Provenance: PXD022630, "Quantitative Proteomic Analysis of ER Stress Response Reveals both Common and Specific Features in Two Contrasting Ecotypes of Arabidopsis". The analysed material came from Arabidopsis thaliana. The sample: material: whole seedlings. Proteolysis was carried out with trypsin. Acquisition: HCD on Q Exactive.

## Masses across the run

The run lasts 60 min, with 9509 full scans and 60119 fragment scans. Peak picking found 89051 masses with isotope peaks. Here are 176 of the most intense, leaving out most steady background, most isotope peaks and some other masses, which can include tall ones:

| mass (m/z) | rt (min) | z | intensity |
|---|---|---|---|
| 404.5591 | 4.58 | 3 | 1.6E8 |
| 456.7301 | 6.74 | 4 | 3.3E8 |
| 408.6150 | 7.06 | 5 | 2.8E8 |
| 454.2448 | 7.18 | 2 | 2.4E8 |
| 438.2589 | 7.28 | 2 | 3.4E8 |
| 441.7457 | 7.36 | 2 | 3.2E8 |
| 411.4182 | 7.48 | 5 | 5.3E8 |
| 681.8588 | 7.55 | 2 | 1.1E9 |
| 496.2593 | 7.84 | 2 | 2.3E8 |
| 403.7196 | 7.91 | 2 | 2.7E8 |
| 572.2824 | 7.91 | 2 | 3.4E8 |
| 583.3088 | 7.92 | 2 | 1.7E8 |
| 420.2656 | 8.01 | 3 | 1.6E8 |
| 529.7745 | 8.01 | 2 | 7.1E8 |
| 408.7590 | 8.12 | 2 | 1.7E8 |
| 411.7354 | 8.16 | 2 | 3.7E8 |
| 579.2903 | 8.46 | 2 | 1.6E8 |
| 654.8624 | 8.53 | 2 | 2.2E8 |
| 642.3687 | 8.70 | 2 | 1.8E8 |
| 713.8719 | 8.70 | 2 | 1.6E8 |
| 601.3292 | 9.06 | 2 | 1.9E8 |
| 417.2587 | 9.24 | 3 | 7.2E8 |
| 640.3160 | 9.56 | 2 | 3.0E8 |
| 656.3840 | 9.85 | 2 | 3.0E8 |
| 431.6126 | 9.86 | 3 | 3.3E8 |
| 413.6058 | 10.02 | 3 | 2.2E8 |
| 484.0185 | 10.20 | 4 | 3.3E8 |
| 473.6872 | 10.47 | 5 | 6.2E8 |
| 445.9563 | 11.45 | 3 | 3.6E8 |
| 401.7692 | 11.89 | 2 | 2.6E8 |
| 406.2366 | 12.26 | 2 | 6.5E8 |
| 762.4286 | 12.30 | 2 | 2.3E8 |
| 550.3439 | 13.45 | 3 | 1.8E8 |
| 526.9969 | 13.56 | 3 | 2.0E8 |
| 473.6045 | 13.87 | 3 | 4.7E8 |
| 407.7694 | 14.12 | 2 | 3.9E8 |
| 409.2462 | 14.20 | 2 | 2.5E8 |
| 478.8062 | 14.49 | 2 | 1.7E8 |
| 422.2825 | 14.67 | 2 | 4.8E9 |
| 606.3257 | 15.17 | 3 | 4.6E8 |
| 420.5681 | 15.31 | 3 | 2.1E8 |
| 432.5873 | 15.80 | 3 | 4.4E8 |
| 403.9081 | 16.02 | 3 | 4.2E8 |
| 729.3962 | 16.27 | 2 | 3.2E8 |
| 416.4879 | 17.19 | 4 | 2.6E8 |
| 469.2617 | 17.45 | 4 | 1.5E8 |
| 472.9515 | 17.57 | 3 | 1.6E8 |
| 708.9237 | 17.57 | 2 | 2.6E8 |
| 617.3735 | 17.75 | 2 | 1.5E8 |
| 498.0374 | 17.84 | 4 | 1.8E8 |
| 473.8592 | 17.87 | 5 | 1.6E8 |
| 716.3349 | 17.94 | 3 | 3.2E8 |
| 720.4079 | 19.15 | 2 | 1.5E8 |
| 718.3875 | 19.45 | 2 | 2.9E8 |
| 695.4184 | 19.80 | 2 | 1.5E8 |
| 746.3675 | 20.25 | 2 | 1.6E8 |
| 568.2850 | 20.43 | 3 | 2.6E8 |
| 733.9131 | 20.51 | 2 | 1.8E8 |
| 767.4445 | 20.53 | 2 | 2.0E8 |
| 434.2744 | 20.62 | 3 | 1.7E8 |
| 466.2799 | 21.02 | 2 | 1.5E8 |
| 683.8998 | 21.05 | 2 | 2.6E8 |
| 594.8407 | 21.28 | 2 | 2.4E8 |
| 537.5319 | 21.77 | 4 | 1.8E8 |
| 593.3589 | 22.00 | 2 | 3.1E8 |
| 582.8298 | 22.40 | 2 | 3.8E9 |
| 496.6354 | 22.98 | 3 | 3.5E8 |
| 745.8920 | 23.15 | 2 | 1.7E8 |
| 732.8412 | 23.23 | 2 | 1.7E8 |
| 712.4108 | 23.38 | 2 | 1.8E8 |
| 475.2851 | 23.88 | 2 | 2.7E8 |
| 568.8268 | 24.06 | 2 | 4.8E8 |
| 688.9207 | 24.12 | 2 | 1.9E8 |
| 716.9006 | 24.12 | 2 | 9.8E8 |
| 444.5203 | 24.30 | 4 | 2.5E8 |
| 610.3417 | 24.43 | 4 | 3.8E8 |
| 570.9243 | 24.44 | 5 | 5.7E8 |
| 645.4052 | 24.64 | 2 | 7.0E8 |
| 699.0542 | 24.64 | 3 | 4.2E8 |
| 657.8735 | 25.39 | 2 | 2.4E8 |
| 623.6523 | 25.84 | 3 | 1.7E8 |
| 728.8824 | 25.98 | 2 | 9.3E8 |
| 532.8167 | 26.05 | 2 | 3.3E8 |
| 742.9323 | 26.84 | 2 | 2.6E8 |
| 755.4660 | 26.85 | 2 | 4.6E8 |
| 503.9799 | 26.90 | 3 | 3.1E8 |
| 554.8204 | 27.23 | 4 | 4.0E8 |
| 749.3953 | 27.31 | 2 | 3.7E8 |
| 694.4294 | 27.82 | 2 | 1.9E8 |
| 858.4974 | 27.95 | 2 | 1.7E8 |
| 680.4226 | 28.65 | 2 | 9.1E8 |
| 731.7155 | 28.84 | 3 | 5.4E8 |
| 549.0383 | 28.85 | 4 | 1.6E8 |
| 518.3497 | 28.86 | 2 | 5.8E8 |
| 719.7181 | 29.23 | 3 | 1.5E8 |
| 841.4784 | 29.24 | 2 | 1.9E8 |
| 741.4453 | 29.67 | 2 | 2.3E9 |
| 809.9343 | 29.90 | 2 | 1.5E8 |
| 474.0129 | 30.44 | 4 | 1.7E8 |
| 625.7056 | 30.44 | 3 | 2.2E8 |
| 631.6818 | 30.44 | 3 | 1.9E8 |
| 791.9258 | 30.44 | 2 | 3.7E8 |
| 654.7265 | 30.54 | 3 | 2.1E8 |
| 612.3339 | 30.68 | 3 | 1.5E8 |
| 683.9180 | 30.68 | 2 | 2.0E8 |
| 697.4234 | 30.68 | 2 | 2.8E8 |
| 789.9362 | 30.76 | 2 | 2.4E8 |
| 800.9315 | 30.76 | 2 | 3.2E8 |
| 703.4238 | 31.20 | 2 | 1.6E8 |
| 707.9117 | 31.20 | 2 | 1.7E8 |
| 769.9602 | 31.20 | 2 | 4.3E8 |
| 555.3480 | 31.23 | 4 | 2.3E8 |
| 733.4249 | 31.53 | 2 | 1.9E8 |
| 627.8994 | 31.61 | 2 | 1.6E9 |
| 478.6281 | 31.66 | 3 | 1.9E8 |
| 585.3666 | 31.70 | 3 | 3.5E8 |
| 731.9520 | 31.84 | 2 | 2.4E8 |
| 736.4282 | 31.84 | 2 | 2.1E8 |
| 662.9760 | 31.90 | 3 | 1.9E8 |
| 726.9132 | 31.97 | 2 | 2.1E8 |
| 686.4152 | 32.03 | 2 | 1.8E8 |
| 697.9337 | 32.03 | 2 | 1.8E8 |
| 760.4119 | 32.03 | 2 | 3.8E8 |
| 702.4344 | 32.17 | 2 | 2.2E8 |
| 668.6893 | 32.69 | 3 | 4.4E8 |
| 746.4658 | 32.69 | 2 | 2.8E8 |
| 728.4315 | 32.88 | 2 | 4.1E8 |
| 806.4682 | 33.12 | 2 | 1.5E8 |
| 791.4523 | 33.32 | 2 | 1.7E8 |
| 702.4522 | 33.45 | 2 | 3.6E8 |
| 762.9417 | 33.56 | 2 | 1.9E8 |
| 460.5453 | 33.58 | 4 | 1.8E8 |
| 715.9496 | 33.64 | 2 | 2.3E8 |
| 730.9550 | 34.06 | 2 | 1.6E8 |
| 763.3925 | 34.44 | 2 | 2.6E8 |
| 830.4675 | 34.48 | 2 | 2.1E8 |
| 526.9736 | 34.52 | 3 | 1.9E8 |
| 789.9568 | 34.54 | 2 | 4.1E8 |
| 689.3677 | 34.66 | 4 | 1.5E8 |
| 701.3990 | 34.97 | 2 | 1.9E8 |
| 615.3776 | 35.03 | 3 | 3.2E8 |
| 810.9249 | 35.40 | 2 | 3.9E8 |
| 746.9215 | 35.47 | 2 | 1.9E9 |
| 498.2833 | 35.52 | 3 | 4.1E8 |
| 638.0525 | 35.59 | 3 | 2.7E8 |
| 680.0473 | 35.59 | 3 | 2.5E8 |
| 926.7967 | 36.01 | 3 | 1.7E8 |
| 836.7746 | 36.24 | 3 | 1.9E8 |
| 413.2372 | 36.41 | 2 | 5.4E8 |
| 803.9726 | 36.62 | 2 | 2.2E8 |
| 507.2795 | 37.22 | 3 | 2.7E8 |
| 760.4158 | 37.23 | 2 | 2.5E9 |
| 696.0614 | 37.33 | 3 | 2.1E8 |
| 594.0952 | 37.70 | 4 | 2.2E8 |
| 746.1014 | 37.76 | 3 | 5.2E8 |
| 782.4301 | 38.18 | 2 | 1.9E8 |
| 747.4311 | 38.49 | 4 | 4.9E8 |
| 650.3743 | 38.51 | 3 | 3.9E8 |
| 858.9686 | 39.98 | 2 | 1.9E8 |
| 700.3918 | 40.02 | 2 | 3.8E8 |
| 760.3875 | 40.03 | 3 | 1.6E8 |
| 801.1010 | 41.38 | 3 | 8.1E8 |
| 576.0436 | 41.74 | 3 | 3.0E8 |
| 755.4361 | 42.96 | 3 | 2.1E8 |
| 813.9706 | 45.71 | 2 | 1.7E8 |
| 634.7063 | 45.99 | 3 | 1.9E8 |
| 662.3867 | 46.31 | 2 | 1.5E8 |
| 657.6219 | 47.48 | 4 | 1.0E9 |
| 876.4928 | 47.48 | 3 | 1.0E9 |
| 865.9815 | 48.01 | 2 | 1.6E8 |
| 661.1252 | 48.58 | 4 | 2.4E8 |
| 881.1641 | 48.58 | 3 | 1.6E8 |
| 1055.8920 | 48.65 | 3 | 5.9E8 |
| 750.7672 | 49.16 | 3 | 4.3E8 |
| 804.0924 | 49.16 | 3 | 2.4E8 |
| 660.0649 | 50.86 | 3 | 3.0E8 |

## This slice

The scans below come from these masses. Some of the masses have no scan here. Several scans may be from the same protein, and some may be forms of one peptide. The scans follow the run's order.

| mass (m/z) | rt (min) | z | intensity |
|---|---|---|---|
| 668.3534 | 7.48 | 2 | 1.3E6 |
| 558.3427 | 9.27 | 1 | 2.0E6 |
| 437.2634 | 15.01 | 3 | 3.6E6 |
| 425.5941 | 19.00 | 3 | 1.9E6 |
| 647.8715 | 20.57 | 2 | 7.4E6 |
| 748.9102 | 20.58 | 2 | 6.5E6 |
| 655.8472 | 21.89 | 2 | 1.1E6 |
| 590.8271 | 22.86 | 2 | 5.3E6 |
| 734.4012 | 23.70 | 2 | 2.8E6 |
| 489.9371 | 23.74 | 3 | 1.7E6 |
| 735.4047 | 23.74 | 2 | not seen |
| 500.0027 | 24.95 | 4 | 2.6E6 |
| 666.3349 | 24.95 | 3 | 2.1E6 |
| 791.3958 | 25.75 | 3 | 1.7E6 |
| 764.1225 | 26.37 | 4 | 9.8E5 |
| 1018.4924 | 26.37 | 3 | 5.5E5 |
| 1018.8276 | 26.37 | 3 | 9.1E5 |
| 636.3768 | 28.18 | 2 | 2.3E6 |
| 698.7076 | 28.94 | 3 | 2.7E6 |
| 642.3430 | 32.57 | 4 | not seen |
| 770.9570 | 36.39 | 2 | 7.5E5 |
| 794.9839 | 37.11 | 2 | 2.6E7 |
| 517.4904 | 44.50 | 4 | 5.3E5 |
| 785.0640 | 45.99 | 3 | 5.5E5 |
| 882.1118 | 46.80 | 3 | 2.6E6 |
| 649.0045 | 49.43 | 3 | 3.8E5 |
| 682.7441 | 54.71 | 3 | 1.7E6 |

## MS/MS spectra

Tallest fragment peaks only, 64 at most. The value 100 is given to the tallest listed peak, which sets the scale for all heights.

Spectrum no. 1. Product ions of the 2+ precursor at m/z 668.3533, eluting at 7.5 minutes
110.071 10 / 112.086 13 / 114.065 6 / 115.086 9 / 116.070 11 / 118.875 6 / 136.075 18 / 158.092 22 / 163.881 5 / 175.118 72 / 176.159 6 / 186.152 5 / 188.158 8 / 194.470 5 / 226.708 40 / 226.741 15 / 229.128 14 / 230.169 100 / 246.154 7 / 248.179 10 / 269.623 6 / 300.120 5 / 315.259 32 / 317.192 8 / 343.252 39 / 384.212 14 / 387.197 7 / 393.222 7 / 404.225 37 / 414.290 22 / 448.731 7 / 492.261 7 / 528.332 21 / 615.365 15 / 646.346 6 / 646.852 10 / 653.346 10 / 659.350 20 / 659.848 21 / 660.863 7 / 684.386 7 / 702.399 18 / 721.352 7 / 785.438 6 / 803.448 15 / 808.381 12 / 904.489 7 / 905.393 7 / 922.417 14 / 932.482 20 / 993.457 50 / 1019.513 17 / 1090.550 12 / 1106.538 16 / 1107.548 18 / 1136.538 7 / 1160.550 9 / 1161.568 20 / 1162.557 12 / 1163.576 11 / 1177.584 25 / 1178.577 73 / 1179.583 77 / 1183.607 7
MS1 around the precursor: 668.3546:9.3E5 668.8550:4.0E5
Peak annotations: 175.118: y1 +R, 246.154: y2 +A, 317.192: y3 +A, 404.225: y4 +S, 721.352: y7 +STE, 808.381: y8 +S, 922.417: y9 +N, 993.457: y10 +A, 343.252: b1 +(+229.16)-L, 414.290: b2 +A, 528.332: b3 +N, 615.365: b4 +S, 702.399: b5 +S, 803.448: b6 +T, 932.482: b7 +E, 1019.513: b8 +S, 1090.550: b9 +A, 1161.568: b10 +A, 158.092: y1-NH3, 229.128: y2-NH3, 387.197: y4-NH3, 905.393: y9-NH3, 684.386: b5-H2O, 785.438: b6-H2O, 315.259: a1, 904.489: a7, 659.350: prec-H2O++, 659.848: prec-NH3++, 112.086: R-NH3 immonium, 230.169: whole tag, 1162.557: b10 13C, 1163.576: b10 13C2
Hits: {"(+229.16)-LANSSTESAAR": "near certain"}
From: Flocculation FLO11-like protein (AXX17_At2g37080, A0A178VZ51)

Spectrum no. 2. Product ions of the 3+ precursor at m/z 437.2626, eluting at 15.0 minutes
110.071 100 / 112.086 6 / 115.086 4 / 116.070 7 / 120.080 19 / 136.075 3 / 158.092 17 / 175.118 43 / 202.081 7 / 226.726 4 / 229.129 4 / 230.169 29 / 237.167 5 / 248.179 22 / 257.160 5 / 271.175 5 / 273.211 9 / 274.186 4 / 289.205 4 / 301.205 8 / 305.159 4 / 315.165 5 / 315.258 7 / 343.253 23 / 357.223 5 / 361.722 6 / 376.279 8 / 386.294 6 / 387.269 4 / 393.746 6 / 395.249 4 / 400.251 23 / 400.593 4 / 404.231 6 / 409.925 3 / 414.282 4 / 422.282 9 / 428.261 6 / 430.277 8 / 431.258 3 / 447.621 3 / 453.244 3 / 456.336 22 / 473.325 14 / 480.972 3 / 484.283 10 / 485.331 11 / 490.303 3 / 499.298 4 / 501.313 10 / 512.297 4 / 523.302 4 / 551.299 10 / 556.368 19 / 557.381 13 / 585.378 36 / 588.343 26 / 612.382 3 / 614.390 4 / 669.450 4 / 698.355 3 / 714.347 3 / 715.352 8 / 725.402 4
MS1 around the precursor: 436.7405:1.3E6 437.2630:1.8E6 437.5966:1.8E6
Peak annotations: 175.118: y1 +R, 274.186: y2 +V, 387.269: y3 +L, 501.313: y4 +N, 588.343: y5 +S, 725.402: y6 +H, 343.253: b1 +(+229.16)-L, 456.336: b2 +L, 585.378: b3 +E, 361.722: b4++ +H, 158.092: y1-NH3, 257.160: y2-NH3, 315.258: a1, 557.381: a3, 431.258: prec-H2O+++, 202.081: int. SN, 315.165: int. SNL, 110.071: H immonium, 112.086: R-NH3 immonium, 230.169: whole tag
Hits: {"(+229.16)-LLEHSNLVR": "near certain"}
From: Mitochondrial outer membrane import complex protein METAXIN (MTX1, O64471)

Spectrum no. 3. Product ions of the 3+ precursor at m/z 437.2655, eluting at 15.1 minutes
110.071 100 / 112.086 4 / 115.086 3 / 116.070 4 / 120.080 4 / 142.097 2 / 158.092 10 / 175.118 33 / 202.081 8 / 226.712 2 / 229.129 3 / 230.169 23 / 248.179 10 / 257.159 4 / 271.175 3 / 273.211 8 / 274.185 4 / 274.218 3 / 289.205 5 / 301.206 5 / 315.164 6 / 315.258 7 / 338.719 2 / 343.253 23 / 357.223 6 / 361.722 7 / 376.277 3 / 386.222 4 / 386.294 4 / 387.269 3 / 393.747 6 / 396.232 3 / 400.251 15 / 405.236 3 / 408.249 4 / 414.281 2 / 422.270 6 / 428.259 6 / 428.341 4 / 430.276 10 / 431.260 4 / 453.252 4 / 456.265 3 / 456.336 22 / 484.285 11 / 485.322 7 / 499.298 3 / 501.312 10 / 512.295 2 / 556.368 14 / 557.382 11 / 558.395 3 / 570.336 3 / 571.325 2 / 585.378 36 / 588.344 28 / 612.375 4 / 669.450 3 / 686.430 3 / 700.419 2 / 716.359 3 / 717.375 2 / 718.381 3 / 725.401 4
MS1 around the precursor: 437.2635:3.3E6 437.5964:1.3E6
Same precursor as scan 2 and at about the same time. Recurring here: scan 2's b3, b4++, y1, y2, y3, y4, y5 and y6.
Peak annotations: 175.118: y1 +R, 274.185: y2 +V, 387.269: y3 +L, 501.312: y4 +N, 588.344: y5 +S, 725.401: y6 +H, 343.253: b1 +(+229.16)-L, 456.336: b2 +L, 585.378: b3 +E, 361.722: b4++ +H, 405.236: b5++ +S, 158.092: y1-NH3, 257.159: y2-NH3, 570.336: y5-H2O, 396.232: b5-H2O++, 453.252: b6-H2O++, 315.258: a1, 428.341: a2, 557.382: a3, 431.260: prec-H2O+++, 202.081: int. SN, 315.164: int. SNL, 110.071: H immonium, 112.086: R-NH3 immonium, 230.169: whole tag, 558.395: a3 13C
Hits: {"(+229.16)-LLEHSNLVR": "very likely"}
From: Mitochondrial outer membrane import complex protein METAXIN (MTX1, O64471)

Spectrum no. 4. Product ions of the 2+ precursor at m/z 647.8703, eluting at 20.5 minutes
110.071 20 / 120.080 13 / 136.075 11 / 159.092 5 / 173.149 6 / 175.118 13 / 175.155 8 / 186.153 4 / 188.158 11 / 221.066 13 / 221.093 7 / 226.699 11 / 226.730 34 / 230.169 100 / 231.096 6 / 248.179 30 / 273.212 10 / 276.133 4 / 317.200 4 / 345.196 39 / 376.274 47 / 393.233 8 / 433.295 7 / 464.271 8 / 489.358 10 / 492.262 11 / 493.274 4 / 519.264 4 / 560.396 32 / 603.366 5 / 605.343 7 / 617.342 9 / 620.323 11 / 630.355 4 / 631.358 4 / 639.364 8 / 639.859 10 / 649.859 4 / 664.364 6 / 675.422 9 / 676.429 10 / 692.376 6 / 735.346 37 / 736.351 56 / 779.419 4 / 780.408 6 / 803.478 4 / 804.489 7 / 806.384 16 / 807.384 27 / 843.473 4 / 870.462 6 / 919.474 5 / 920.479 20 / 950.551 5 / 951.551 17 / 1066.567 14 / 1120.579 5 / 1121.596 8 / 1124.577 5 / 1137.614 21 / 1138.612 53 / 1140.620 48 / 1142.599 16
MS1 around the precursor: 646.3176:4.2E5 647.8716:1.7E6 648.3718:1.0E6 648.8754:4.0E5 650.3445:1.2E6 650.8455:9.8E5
Peak annotations: 376.274: y1 +K(+229.16), 489.358: y2 +I, 560.396: y3 +A, 675.422: y4 +D, 803.478: y5 +Q, 950.551: y6 +F, 345.196: b1 +(+229.16)-D, 492.262: b2 +F, 620.323: b3 +Q, 735.346: b4 +D, 806.384: b5 +A, 919.474: b6 +I, 393.233: y5-H2O++, 317.200: a1, 464.271: a2, 639.364: prec-NH3++, 120.080: F immonium, 230.169: whole tag, 639.859: prec-NH3++ 13C
Hits: {"(+229.16)-DFQDAIK(+229.16)": "near certain"}
From: 1-aminocyclopropane-1-carboxylate oxidase homolog 3 (At1g06650, Q8H1S4) (or a close relative)

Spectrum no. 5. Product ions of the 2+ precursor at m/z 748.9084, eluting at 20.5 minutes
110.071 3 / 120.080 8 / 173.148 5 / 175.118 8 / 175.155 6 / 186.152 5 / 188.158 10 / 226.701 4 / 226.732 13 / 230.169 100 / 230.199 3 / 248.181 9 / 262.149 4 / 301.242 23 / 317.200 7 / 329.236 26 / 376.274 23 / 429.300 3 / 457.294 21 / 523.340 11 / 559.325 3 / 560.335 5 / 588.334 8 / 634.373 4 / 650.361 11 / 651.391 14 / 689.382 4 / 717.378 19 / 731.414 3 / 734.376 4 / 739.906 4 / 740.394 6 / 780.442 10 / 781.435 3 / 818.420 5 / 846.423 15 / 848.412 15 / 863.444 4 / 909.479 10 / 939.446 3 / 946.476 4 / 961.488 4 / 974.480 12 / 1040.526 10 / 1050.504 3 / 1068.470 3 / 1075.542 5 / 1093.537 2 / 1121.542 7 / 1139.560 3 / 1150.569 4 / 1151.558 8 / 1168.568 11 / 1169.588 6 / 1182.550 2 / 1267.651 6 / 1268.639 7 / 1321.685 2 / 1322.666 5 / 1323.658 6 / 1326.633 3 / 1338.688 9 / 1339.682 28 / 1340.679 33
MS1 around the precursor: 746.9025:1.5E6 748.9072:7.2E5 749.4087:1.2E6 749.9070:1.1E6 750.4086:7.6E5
Peak annotations: 376.274: y1 +K(+229.16), 523.340: y2 +F, 651.391: y3 +Q, 780.442: y4 +E, 909.479: y5 +E, 1040.526: y6 +M, 1168.568: y7 +Q, 329.236: b1 +(+229.16)-V, 457.294: b2 +Q, 588.334: b3 +M, 717.378: b4 +E, 846.423: b5 +E, 974.480: b6 +Q, 1121.542: b7 +F, 634.373: y3-NH3, 1150.569: y7-H2O, 1151.558: y7-NH3, 301.242: a1, 429.300: a2, 560.335: a3, 689.382: a4, 818.420: a5, 946.476: a6, 1093.537: a7, 739.906: prec-H2O++, 740.394: prec-NH3++, 120.080: F immonium, 230.169: whole tag, 781.435: y4 13C, 1169.588: y7 13C
Hits: {"(+229.16)-VQMEEQFK(+229.16)": "near certain"}
From: Eukaryotic translation initiation factor 3 subunit K (TIF3K1, Q9SZA3)
Probable second peptide in the scan: (+229.16)-SIESSDLNFTR, charge 2, m/z 749.39; its peaks: 175.118: y1, 559.325: b3, 650.361: y5, 848.412: b6, 939.446: y8, 961.488: b7, 1075.542: b8, 1323.658: b10

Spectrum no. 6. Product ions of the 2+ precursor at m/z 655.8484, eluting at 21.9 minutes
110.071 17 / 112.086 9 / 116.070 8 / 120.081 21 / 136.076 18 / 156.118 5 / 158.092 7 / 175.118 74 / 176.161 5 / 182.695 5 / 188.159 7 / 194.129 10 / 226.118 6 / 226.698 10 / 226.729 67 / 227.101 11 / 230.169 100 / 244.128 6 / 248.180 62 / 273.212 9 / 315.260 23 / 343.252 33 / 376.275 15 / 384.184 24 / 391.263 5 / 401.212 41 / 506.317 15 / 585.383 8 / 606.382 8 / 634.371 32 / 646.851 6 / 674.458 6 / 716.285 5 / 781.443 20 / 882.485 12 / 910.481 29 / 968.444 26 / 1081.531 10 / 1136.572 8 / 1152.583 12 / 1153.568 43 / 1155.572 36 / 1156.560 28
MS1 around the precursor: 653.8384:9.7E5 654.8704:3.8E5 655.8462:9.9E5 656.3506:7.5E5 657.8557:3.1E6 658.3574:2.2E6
Peak annotations: 175.118: y1 +R, 401.212: y3 +PE, 968.444: y7, 343.252: b1 +(+229.16)-L, 506.317: b2 +Y, 634.371: b3 +Q, 781.443: b4 +F, 910.481: b5 +E, 1136.572: b7 +PE, 158.092: y1-NH3, 384.184: y3-NH3, 315.260: a1, 606.382: a3, 882.485: a5, 646.851: prec-H2O++, 227.101: int. EP, 112.086: R-NH3 immonium, 120.081: F immonium, 136.076: Y immonium, 230.169: whole tag
Hits: {"(+229.16)-LYQFEPER": "near certain"}
From: Eukaryotic translation initiation factor 3 subunit K (TIF3K1, Q9SZA3)

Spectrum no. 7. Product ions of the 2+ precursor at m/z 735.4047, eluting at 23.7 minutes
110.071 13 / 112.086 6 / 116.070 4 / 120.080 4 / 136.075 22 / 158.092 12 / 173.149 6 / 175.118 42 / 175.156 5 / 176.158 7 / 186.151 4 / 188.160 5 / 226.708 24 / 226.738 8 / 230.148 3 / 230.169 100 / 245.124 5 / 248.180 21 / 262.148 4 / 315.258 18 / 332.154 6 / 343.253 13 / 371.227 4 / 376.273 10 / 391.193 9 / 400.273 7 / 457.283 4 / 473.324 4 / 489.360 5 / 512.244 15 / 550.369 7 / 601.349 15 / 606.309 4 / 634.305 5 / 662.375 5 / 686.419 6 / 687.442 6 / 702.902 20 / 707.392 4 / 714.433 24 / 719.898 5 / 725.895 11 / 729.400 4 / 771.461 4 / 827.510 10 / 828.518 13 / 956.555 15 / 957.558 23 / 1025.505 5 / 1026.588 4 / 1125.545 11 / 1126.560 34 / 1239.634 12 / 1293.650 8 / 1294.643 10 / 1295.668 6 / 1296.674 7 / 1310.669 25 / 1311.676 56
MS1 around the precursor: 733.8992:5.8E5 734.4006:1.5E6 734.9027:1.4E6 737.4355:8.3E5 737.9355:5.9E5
Peak annotations: 175.118: y1 +R, 262.148: y2 +S, 512.244: y4 +YS, 1125.545: y11, 343.253: b1 +(+229.16)-L, 400.273: b2 +G, 457.283: b3 +G, 601.349: b5 +GS, 714.433: b6 +L, 827.510: b7 +I, 956.555: b8 +E, 158.092: y1-NH3, 245.124: y2-NH3, 332.154: y3-NH3, 315.258: a1, 725.895: prec-NH3++, 371.227: int. GSLI, 112.086: R-NH3 immonium, 136.075: Y immonium, 230.169: whole tag, 828.518: b7 13C, 957.558: b8 13C, 1126.560: y11 13C
Hits: {"(+229.16)-LGGGSLIEYSSR isolated at M+2": "near certain"}
From: FAD synthase (C24_LOCUS21036, A0A5S9Y1A7)

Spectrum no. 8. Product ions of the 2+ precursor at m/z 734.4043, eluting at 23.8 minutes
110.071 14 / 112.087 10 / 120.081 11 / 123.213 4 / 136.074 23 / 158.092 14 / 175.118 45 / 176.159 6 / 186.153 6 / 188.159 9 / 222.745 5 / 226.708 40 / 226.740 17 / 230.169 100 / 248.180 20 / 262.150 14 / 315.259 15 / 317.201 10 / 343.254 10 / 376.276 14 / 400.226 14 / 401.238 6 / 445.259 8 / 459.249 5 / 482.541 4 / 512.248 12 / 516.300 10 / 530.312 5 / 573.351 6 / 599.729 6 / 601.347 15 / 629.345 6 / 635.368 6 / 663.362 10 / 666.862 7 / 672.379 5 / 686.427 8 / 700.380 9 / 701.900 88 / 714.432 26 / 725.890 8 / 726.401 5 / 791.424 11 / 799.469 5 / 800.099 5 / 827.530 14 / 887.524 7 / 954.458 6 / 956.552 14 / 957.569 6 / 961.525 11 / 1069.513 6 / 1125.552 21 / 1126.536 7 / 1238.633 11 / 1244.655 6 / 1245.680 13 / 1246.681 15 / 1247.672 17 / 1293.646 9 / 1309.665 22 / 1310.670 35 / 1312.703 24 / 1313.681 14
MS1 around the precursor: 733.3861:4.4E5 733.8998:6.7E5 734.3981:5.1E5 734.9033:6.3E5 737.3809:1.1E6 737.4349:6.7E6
Peak annotations: 175.118: y1 +R, 262.150: y2 +S, 512.248: y4 +YS, 1125.552: y11, 343.254: b1 +(+229.16)-L, 601.347: b5, 714.432: b6 +L, 827.530: b7 +I, 956.552: b8 +E, 158.092: y1-NH3, 315.259: a1, 573.351: a5, 725.890: prec-NH3++, 112.087: R-NH3 immonium, 136.074: Y immonium, 230.169: whole tag, 726.401: prec-NH3++ 13C, 957.569: b8 13C
Hits: {"(+229.16)-LGGGSLIEYSSR": "near certain"}
From: FAD synthase (C24_LOCUS21036, A0A5S9Y1A7)

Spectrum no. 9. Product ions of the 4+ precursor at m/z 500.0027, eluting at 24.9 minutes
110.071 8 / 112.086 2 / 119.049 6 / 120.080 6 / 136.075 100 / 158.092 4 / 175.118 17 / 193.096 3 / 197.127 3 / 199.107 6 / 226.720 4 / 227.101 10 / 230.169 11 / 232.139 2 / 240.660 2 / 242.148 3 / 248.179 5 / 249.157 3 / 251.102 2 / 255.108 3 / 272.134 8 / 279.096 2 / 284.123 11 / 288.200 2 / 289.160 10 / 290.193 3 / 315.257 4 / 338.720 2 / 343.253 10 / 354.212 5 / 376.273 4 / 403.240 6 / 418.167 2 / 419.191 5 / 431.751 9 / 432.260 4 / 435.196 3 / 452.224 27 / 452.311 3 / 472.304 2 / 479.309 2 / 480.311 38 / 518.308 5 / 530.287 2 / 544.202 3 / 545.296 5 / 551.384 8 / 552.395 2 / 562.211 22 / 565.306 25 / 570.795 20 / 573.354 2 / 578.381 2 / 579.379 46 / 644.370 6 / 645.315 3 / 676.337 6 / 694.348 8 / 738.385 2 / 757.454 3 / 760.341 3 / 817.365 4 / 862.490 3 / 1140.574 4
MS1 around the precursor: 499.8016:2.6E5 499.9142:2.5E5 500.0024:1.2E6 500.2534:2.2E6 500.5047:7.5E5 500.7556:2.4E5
Peak annotations: 175.118: y1 +R, 289.160: y2 +N, 452.224: y3 +Y, 565.306: y4 +L, 694.348: y5 +E, 343.253: b1 +(+229.16)-I, 480.311: b2 +H, 240.660: b2++, 579.379: b3 +V, 290.193: b3++, 338.720: b4++ +P, 403.240: b5++ +E, 862.490: b6 +G, 431.751: b6++, 1140.574: b8 +YD, 570.795: b8++, 158.092: y1-NH3, 272.134: y2-NH3, 435.196: y3-NH3, 676.337: y5-H2O, 315.257: a1, 452.311: a2, 551.384: a3, 197.127: int. VP, 199.107: int. PE-CO, 227.101: int. PE, 251.102: int. YD-CO, 279.096: int. YD, 284.123: int. PEG, 562.211: int. PEGYD, 110.071: H immonium, 112.086: R-NH3 immonium, 136.075: Y immonium, 230.169: whole tag, 432.260: b6++ 13C, 552.395: a3 13C
Hits: {"(+229.16)-IHVPEGYDYELYNR": "near certain"}
From: UDP-arabinopyranose mutase 2 (RGP2, Q9LFW1)

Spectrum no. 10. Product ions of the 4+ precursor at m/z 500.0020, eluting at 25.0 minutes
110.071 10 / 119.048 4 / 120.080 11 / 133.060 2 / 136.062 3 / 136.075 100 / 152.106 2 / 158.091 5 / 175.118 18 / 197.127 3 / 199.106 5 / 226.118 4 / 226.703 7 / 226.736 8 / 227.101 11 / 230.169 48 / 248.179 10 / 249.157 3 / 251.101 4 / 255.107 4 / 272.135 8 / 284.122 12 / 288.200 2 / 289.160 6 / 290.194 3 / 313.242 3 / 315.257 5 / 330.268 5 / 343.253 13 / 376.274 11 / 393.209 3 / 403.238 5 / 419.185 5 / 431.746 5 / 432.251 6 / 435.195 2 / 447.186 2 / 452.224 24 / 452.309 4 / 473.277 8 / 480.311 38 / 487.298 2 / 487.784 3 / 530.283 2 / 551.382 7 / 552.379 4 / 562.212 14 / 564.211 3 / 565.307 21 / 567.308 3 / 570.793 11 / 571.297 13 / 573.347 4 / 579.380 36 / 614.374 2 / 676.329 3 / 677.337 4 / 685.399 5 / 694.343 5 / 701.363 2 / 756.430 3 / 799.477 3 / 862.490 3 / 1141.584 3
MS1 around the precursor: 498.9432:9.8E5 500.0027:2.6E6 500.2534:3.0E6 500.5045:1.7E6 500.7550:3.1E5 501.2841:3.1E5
Same precursor as scan 9 and at about the same time. Shared peaks include scan 9's b6, b6++, b8++, y1, y2, y3, y4 and y5.
Peak annotations: 175.118: y1 +R, 289.160: y2 +N, 452.224: y3 +Y, 565.307: y4 +L, 694.343: y5 +E, 343.253: b1 +(+229.16)-I, 480.311: b2 +H, 579.380: b3 +V, 290.194: b3++, 403.238: b5++ +PE, 862.490: b6 +G, 431.746: b6++, 570.793: b8++ +YD, 158.091: y1-NH3, 272.135: y2-NH3, 435.195: y3-NH3, 676.329: y5-H2O, 315.257: a1, 452.309: a2, 551.382: a3, 197.127: int. VP, 199.106: int. PE-CO, 227.101: int. PE, 284.122: int. PEG, 447.186: int. PEGY, 562.212: int. PEGYD, 110.071: H immonium, 136.075: Y immonium, 230.169: whole tag, 552.379: a3 13C, 571.297: b8++ 13C
Hits: {"(+229.16)-IHVPEGYDYELYNR": "near certain"}
From: UDP-arabinopyranose mutase 2 (RGP2, Q9LFW1)

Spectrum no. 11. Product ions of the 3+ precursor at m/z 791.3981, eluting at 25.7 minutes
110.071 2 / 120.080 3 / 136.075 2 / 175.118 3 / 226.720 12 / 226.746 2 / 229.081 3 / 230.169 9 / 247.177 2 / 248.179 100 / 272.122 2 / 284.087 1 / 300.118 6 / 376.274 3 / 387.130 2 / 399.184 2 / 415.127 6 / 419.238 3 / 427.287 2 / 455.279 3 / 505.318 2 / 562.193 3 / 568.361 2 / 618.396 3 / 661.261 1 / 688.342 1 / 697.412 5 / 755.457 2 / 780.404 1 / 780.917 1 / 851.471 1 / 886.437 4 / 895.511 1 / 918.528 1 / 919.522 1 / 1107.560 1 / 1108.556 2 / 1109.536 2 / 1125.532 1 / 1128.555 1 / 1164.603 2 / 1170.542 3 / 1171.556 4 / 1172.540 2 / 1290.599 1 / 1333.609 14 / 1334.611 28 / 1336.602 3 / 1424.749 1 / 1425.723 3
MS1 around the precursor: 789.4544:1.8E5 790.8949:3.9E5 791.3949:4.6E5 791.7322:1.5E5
Peak annotations: 376.274: y1 +K(+229.16), 505.318: y2 +E, 618.396: y3 +L, 755.457: y4 +H, 918.528: y5 +Y, 780.404: y11++, 229.081: b2 +(+42.01)-AD, 300.118: b3 +A, 399.184: b4 +V, 886.437: y13-NH3++, 272.122: a3, 110.071: H immonium, 136.075: Y immonium, 230.169: whole tag, 780.917: y11++ 13C
Hits: {"(+42.01)-ADAVNAQTPSLSEQYHLEK(+229.16)": "very likely"}
From: Cytochrome c oxidase subunit 6b-1 (COX6B-1, Q9S7L9)

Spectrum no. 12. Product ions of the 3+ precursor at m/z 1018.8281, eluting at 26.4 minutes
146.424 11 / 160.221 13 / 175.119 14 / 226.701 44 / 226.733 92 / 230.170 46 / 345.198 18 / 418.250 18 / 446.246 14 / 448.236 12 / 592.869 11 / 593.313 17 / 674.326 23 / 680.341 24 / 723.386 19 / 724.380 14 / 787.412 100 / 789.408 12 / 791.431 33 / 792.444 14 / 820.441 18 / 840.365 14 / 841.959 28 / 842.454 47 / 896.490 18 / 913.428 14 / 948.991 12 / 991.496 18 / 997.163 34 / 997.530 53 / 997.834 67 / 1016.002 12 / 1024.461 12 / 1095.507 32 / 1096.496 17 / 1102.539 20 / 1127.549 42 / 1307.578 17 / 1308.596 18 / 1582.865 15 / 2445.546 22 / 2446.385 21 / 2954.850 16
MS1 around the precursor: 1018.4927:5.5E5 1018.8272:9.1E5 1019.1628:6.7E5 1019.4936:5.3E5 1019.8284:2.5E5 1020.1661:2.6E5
Peak annotations: 175.119: y1 +R, 448.236: y3 +IC(+57.02), 674.326: y5 +PE, 787.412: y6 +L, 1127.549: y9 +PQD, 791.431: y11++ +PK(+229.16), 841.959: y12++ +T, 345.198: b1 +(+229.16)-D, 446.246: b2 +T, 593.313: b3 +F, 680.341: b4 +S, 840.365: b5 +C(+57.02), 1024.461: b7-CH4SO, 1095.507: b8-CH4SO, 1307.578: b10-CH4SO, 418.250: a2, 997.163: prec-CH4SO+++, 230.170: whole tag, 842.454: y12++ 13C, 1096.496: b8-CH4SO 13C, 1308.596: b10-CH4SO 13C
Hits: {"(+229.16)-DTFSC(+57.02)TM(+15.99)APDTPK(+229.16)PQDLPEIC(+57.02)R isolated at M+1": "near certain"}
From: 1-aminocyclopropane-1-carboxylate oxidase homolog 3 (At1g06650, Q8H1S4)

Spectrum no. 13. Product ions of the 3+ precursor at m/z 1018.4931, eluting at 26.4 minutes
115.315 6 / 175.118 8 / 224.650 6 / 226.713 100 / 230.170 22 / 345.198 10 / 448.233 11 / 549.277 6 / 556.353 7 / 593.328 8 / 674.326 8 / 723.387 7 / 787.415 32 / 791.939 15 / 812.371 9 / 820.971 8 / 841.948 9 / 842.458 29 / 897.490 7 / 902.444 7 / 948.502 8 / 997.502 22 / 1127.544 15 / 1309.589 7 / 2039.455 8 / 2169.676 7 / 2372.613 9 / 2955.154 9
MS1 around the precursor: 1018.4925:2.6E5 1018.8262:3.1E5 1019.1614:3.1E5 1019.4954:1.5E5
Peak annotations: 175.118: y1 +R, 448.233: y3 +IC(+57.02), 674.326: y5 +PE, 787.415: y6 +L, 902.444: y7 +D, 1127.544: y9 +PQ, 841.948: y12++ +TPK(+229.16), 345.198: b1 +(+229.16)-D, 230.170: whole tag
Hits: {"(+229.16)-DTFSC(+57.02)TM(+15.99)APDTPK(+229.16)PQDLPEIC(+57.02)R": "very likely"}
From: 1-aminocyclopropane-1-carboxylate oxidase homolog 3 (At1g06650, Q8H1S4)

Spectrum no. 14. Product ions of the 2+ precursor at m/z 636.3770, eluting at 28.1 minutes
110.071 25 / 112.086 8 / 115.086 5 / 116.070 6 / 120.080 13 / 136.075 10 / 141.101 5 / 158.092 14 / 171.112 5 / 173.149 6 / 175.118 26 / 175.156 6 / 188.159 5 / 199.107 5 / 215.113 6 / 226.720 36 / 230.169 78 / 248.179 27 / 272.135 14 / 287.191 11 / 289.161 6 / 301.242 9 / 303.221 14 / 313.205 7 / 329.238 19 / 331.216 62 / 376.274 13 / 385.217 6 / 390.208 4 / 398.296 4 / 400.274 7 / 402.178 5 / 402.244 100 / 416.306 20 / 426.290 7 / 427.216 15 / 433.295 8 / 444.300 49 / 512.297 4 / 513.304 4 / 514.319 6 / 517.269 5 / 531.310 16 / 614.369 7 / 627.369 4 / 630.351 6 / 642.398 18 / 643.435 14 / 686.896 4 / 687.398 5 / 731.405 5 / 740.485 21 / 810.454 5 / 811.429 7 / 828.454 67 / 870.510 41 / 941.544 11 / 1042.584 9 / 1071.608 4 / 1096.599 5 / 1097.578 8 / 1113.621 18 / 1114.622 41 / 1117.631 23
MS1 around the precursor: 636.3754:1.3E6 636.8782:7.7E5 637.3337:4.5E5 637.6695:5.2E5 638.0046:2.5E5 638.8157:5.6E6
Peak annotations: 175.118: y1 +R, 289.161: y3 +GG, 402.244: y4 +L, 517.269: y5 +D, 630.351: y6 +I, 731.405: y7 +T, 828.454: y8 +P, 941.544: y9 +I, 331.216: b1 +(+229.16)-T, 444.300: b2 +I, 642.398: b4 +PT, 870.510: b6 +ID, 158.092: y1-NH3, 215.113: y2-NH3, 272.135: y3-NH3, 385.217: y4-NH3, 811.429: y8-NH3, 426.290: b2-H2O, 303.221: a1, 416.306: a2, 627.369: prec-H2O++, 171.112: int. LG, 199.107: int. PT, 427.216: int. PTID, 112.086: R-NH3 immonium, 230.169: whole tag
Hits: {"(+229.16)-TIPTIDLGGR": "near certain"}
From: 1-aminocyclopropane-1-carboxylate oxidase homolog 3 (At1g06650, Q8H1S4) (or a close relative)

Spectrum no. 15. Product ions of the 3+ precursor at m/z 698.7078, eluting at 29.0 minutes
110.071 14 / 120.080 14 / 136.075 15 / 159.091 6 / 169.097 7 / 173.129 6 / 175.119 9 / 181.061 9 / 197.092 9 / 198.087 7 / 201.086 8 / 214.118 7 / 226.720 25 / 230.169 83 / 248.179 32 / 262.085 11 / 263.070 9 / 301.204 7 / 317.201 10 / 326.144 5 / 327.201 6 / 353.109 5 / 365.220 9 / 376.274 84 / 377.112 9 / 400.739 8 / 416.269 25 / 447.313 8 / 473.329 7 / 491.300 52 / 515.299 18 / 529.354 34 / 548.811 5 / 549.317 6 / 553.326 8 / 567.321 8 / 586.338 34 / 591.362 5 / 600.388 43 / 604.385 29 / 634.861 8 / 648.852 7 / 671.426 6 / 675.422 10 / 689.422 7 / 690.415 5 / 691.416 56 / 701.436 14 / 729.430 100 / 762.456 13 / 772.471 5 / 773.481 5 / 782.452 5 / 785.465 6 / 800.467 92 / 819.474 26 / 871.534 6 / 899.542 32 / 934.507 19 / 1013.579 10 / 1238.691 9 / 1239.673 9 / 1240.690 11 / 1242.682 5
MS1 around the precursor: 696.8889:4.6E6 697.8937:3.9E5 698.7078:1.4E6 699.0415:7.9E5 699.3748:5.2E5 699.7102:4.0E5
Peak annotations: 376.274: y1 +K(+229.16), 491.300: y2 +D, 604.385: y3 +L, 691.416: y4 +S, 762.456: y5 +A, 819.474: y6 +G, 934.507: y7 +D, 317.201: b1 +(+229.16)-S, 416.269: b2 +V, 529.354: b3 +L, 600.388: b4 +A, 729.430: b5 +E, 800.467: b6 +A, 899.542: b7 +V, 1013.579: b8 +N, 782.452: b6-H2O, 701.436: a5, 772.471: a6, 871.534: a7, 201.086: int. AE, 214.118: int. VN, 262.085: int. NM(+15.99), 263.070: int. M(+15.99)D, 377.112: int. NM(+15.99)D, 230.169: whole tag
Hits: {"(+229.16)-SVLAEAVNM(+15.99)DGASLDK(+229.16)": "near certain"}
From: Eukaryotic translation initiation factor 3 subunit K (TIF3K1, Q9SZA3)

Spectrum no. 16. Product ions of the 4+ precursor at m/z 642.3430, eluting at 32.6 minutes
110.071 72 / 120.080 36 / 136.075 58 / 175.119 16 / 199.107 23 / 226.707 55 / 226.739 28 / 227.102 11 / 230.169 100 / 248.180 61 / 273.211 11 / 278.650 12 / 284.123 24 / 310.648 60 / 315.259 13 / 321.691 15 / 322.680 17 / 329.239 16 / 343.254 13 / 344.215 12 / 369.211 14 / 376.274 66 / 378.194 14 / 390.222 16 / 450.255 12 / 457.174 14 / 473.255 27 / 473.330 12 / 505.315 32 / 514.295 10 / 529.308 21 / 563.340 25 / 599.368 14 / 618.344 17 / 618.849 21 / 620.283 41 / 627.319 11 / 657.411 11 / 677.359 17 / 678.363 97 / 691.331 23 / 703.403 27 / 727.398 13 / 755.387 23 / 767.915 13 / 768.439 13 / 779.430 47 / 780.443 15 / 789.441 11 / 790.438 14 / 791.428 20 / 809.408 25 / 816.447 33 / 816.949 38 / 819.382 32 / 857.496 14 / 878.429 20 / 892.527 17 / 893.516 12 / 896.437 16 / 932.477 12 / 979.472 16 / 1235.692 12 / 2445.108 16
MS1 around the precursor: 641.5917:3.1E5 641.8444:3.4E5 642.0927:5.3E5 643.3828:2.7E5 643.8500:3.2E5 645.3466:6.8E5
Peak annotations: 376.274: y1 +K(+229.16), 505.315: y2 +E, 321.691: y3++ +H, 779.430: y4 +H, 390.222: y4++, 892.527: y5 +L, 1235.692: y8 +TEL, 618.344: y8++, 450.255: y9+++ +I, 703.403: y10++ +G, 767.915: y11++ +E, 816.447: y12++ +P, 344.215: b1 +(+229.16)-N, 473.255: b2 +E, 620.283: b3 +M(+15.99), 691.331: b4 +A, 819.382: b5 +Q, 932.477: b6 +L, 627.319: b4-CH4SO, 755.387: b5-CH4SO, 284.123: int. PEG, 110.071: H immonium, 230.169: whole tag, 618.849: y8++ 13C, 780.443: y4 13C, 816.949: y12++ 13C, 893.516: y5 13C
Hits: {"(+229.16)-NEM(+15.99)AQLPEGITELLHHEK(+229.16) isolated at M+3": "near certain"}
From: FAD synthase (C24_LOCUS21036, A0A5S9Y1A7)

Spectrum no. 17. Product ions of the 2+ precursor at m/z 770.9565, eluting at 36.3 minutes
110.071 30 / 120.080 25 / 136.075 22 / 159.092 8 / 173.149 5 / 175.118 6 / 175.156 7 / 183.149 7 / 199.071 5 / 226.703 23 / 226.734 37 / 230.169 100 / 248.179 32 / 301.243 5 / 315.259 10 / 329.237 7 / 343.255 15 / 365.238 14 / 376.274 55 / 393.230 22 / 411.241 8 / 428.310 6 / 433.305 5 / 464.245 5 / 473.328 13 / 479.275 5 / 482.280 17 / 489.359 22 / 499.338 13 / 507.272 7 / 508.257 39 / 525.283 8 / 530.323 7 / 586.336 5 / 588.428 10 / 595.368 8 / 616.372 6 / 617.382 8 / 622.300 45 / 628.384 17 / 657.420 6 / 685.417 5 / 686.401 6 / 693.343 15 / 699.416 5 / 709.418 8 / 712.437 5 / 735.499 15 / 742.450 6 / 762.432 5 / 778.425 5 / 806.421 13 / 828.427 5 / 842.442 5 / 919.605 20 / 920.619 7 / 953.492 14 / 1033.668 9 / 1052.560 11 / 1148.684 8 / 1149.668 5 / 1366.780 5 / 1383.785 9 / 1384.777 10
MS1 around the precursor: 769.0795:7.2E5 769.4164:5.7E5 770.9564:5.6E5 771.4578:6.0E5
Peak annotations: 376.274: y1 +K(+229.16), 489.359: y2 +I, 588.428: y3 +V, 735.499: y4 +F, 919.605: y6 +AI, 1033.668: y7 +N, 1148.684: y8 +N(+0.98), 393.230: b1 +(+229.16)-Y, 508.257: b2 +N(+0.98), 622.300: b3 +N, 693.343: b4 +A, 806.421: b5 +I, 953.492: b6 +F, 1052.560: b7 +V, 365.238: a1, 778.425: a5, 762.432: prec-NH3++, 120.080: F immonium, 136.075: Y immonium, 230.169: whole tag, 920.619: y6 13C, 1149.668: y8 13C
Hits: {"(+229.16)-YN(+0.98)NAIFVIK(+229.16)": "likely", "(+229.16)-YNN(+0.98)AIFVIK(+229.16)": "long shot"}
Too few site-determining ions to place the modification firmly.
From: FAD synthase (C24_LOCUS21036, A0A5S9Y1A7)

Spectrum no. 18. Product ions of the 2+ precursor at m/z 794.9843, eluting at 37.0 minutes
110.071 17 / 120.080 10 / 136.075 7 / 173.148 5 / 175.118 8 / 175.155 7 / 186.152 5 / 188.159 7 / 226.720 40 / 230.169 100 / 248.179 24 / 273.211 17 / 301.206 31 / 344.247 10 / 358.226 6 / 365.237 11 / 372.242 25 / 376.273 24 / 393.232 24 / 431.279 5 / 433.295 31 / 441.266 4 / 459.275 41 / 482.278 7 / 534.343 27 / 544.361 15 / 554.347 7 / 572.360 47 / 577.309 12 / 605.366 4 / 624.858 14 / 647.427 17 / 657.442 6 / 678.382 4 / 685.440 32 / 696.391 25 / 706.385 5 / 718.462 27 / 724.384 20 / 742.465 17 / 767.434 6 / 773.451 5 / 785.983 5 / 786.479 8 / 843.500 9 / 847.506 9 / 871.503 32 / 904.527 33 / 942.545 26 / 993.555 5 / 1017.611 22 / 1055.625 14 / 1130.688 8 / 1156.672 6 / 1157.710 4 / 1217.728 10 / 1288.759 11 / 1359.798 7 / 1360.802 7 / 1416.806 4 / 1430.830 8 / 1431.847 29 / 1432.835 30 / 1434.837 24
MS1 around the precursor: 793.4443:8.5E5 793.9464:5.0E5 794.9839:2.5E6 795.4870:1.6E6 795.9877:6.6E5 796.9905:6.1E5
Peak annotations: 376.273: y1 +K(+229.16), 1017.611: y7, 1130.688: y8 +I, 1217.728: y9 +S, 1288.759: y10 +A, 301.206: b1 +(+229.16)-A, 372.242: b2 +A, 459.275: b3 +S, 572.360: b4 +I, 843.500: b7 +SAL, 441.266: b3-H2O, 554.347: b4-H2O, 273.211: a1, 344.247: a2, 431.279: a3, 544.361: a4, 785.983: prec-H2O++, 786.479: prec-NH3++, 230.169: whole tag
Hits: {"(+229.16)-AASISALEQLK(+229.16)": "very likely"}
From: Glutamyl-tRNA reductase 1, chloroplastic (HEMA1, P42804) (or a close relative)

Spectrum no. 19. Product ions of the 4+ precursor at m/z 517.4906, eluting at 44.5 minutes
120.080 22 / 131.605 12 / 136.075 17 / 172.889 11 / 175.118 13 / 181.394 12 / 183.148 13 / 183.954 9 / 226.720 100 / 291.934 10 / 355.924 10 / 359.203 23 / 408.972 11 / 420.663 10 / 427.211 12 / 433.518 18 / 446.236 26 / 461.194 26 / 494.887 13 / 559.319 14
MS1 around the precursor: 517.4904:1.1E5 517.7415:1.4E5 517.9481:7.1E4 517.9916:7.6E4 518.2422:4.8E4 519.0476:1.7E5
Peak annotations: none made
Hits: no peptide assigned

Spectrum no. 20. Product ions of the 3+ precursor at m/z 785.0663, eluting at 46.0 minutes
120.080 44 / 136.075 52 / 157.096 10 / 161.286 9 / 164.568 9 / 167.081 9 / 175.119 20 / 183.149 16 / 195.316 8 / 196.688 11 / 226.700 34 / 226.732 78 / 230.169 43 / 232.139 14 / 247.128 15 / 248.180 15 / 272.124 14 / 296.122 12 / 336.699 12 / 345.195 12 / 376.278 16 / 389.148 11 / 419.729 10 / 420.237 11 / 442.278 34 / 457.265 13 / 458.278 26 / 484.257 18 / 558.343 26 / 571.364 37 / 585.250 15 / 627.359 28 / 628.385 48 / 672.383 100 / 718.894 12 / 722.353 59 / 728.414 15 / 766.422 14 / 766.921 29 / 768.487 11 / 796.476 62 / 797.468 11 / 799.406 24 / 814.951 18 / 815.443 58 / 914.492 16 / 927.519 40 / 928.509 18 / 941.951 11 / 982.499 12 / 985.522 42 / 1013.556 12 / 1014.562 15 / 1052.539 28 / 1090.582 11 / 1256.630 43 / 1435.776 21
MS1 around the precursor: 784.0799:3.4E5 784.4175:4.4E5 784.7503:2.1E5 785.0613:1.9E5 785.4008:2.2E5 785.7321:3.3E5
Peak annotations: 175.119: y1 +R, 232.139: y2 +G, 442.278: y4 +PI, 627.359: y6 +GQ, 799.406: y8 +GD, 345.195: b1 +(+229.16)-D, 458.278: b2 +L, 571.364: b3 +I, 628.385: b4 +G, 796.476: b6 +PA, 927.519: b7 +M, 1090.582: b8 +Y, 1052.539: y11-CH4SO, 768.487: a6, 120.080: F immonium, 136.075: Y immonium, 230.169: whole tag, 797.468: b6 13C, 928.509: b7 13C
Hits: {"(+229.16)-DLIGPAMYFGLM(+15.99)GDGQPIGR": "near certain"}
From: UDP-arabinopyranose mutase 2 (RGP2, Q9LFW1)

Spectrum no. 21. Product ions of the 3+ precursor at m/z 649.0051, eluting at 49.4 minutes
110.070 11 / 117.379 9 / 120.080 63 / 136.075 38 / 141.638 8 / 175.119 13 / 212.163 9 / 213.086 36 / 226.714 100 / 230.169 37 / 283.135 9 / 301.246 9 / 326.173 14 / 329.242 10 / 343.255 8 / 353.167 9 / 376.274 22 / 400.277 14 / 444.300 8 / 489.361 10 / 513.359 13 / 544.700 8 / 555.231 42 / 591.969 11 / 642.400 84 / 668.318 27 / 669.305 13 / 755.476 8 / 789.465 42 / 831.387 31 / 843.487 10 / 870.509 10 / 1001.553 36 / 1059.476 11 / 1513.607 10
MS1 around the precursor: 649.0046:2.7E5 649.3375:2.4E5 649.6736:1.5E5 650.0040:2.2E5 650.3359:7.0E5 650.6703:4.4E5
Peak annotations: 175.119: y1 +R, 555.231: y4 +GC(+57.02)Y, 668.318: y5 +L, 831.387: y6 +Y, 1059.476: y8 +DI, 343.255: b1 +(+229.16)-L, 400.277: b2 +G, 513.359: b3 +L, 642.400: b4 +E, 789.465: b5 +F, 1001.553: b7 +PD, 213.086: int. PD, 326.173: int. PDI, 120.080: F immonium, 136.075: Y immonium, 230.169: whole tag
Hits: {"(+229.16)-LGLEFPDIYLGC(+57.02)YR": "near certain"}
From: FAD synthase (C24_LOCUS21036, A0A5S9Y1A7)

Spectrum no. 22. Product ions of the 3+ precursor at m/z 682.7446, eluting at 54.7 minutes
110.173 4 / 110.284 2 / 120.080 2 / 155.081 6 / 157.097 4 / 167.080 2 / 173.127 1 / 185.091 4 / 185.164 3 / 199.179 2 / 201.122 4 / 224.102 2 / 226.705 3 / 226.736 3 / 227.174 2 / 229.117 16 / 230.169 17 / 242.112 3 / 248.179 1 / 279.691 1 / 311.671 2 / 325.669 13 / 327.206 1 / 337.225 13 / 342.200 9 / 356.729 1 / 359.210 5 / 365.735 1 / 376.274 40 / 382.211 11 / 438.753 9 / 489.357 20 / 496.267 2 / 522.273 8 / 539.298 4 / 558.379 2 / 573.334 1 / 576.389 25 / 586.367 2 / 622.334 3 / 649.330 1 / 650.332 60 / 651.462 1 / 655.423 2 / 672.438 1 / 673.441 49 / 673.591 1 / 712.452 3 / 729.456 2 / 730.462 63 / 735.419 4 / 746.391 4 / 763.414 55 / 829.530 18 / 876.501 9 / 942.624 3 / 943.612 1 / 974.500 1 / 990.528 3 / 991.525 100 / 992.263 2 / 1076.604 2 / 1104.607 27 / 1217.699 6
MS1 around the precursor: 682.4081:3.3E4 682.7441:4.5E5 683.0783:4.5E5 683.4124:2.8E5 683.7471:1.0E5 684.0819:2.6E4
Peak annotations: 376.274: y1 +K(+229.16), 489.357: y2 +L, 576.389: y3 +S, 673.441: y4 +P, 337.225: y4++, 730.462: y5 +G, 365.735: y5++, 829.530: y6 +V, 359.210: b1 +(+229.16)-E, 522.273: b2 +Y, 650.332: b3 +Q, 763.414: b4 +I, 876.501: b5 +I, 991.525: b6 +D, 1104.607: b7 +L, 1217.699: b8 +L, 558.379: y3-H2O, 279.691: y3-H2O++, 655.423: y4-H2O, 712.452: y5-H2O, 356.729: y5-H2O++, 746.391: b4-NH3, 974.500: b6-NH3, 622.334: a3, 735.419: a4, 1076.604: a7, 155.081: int. GP, 157.097: int. VG, 167.080: int. PS-H2O, 173.127: int. SL-CO, 185.091: int. PS, 199.179: int. II-CO, 201.122: int. SL, 224.102: int. GPS-H2O, 227.174: int. II, 229.117: int. ID, 242.112: int. GPS, 342.200: int. IID, 230.169: whole tag
Hits: {"(+229.16)-EYQIIDLLVGPSLK(+229.16)": "near certain"}
From: Small ribosomal subunit protein uS5w (RPS2D, Q9SCM3)

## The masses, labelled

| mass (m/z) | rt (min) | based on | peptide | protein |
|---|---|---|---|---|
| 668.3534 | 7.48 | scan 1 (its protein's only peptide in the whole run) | (+229.16)-LANSSTESAAR | Flocculation FLO11-like protein (A0A178VZ51) (rests on one peptide) |
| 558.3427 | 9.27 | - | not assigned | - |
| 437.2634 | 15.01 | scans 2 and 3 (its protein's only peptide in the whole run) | (+229.16)-LLEHSNLVR | MTX1 (rests on one peptide) |
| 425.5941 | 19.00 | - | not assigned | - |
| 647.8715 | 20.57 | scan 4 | (+229.16)-DFQDAIK(+229.16) | At1g06650 (or a close relative) |
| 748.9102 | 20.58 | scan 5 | (+229.16)-VQMEEQFK(+229.16) | TIF3K1 |
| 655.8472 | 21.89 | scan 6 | (+229.16)-LYQFEPER | TIF3K1 |
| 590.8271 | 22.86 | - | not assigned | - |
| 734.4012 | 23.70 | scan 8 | (+229.16)-LGGGSLIEYSSR | FAD synthase (A0A5S9Y1A7) |
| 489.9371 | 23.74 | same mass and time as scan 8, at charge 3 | (+229.16)-LGGGSLIEYSSR | FAD synthase (A0A5S9Y1A7) |
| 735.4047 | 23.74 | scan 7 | (+229.16)-LGGGSLIEYSSR isolated at M+2 | FAD synthase (A0A5S9Y1A7) |
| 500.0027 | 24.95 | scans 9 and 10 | (+229.16)-IHVPEGYDYELYNR | RGP2 |
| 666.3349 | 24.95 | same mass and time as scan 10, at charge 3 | (+229.16)-IHVPEGYDYELYNR | RGP2 |
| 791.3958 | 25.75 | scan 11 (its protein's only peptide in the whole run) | (+42.01)-ADAVNAQTPSLSEQYHLEK(+229.16) | COX6B-1 (rests on one peptide) |
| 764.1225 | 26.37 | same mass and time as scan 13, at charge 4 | (+229.16)-DTFSC(+57.02)TM(+15.99)APDTPK(+229.16)PQDLPEIC(+57.02)R | At1g06650 |
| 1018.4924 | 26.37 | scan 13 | (+229.16)-DTFSC(+57.02)TM(+15.99)APDTPK(+229.16)PQDLPEIC(+57.02)R | At1g06650 |
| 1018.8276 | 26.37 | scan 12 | (+229.16)-DTFSC(+57.02)TM(+15.99)APDTPK(+229.16)PQDLPEIC(+57.02)R isolated at M+1 | At1g06650 |
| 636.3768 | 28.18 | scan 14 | (+229.16)-TIPTIDLGGR | At1g06650 (or a close relative) |
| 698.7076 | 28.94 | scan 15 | (+229.16)-SVLAEAVNM(+15.99)DGASLDK(+229.16) | TIF3K1 |
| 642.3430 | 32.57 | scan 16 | (+229.16)-NEM(+15.99)AQLPEGITELLHHEK(+229.16) isolated at M+3 | FAD synthase (A0A5S9Y1A7) |
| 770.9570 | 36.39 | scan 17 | (+229.16)-YN(+0.98)NAIFVIK(+229.16) (site uncertain) | FAD synthase (A0A5S9Y1A7) |
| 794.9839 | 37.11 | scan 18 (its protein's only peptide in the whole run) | (+229.16)-AASISALEQLK(+229.16) | HEMA1 (or a close relative) (rests on one peptide) |
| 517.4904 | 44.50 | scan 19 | not assigned | - |
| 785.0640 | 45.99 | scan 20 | (+229.16)-DLIGPAMYFGLM(+15.99)GDGQPIGR | RGP2 |
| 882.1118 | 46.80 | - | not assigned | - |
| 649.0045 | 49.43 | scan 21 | (+229.16)-LGLEFPDIYLGC(+57.02)YR | FAD synthase (A0A5S9Y1A7) |
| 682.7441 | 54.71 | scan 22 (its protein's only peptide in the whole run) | (+229.16)-EYQIIDLLVGPSLK(+229.16) | RPS2D (rests on one peptide) |

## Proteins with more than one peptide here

- Scans 4, 12, 13 and 14: 3 peptides of 1-aminocyclopropane-1-carboxylate oxidase homolog 3 (At1g06650, Q8H1S4). These scans cover residues 63-79 and 157-178 of its 369 residues. 2 of the peptides could also come from a close relative.
- Scans 5, 6 and 15: 3 peptides of Eukaryotic translation initiation factor 3 subunit K (TIF3K1, Q9SZA3). These scans cover residues 55-62, 95-102 and 158-173 of its 226 residues.
- Scans 7, 8, 16, 17 and 21: 4 peptides of FAD synthase (C24_LOCUS21036, A0A5S9Y1A7). These scans cover residues 19-27, 364-381, 416-427 and 445-458 of its 497 residues.
- Scans 9, 10 and 20: 2 peptides of UDP-arabinopyranose mutase 2 (RGP2, Q9LFW1). These scans cover residues 59-72 and 224-243 of its 360 residues.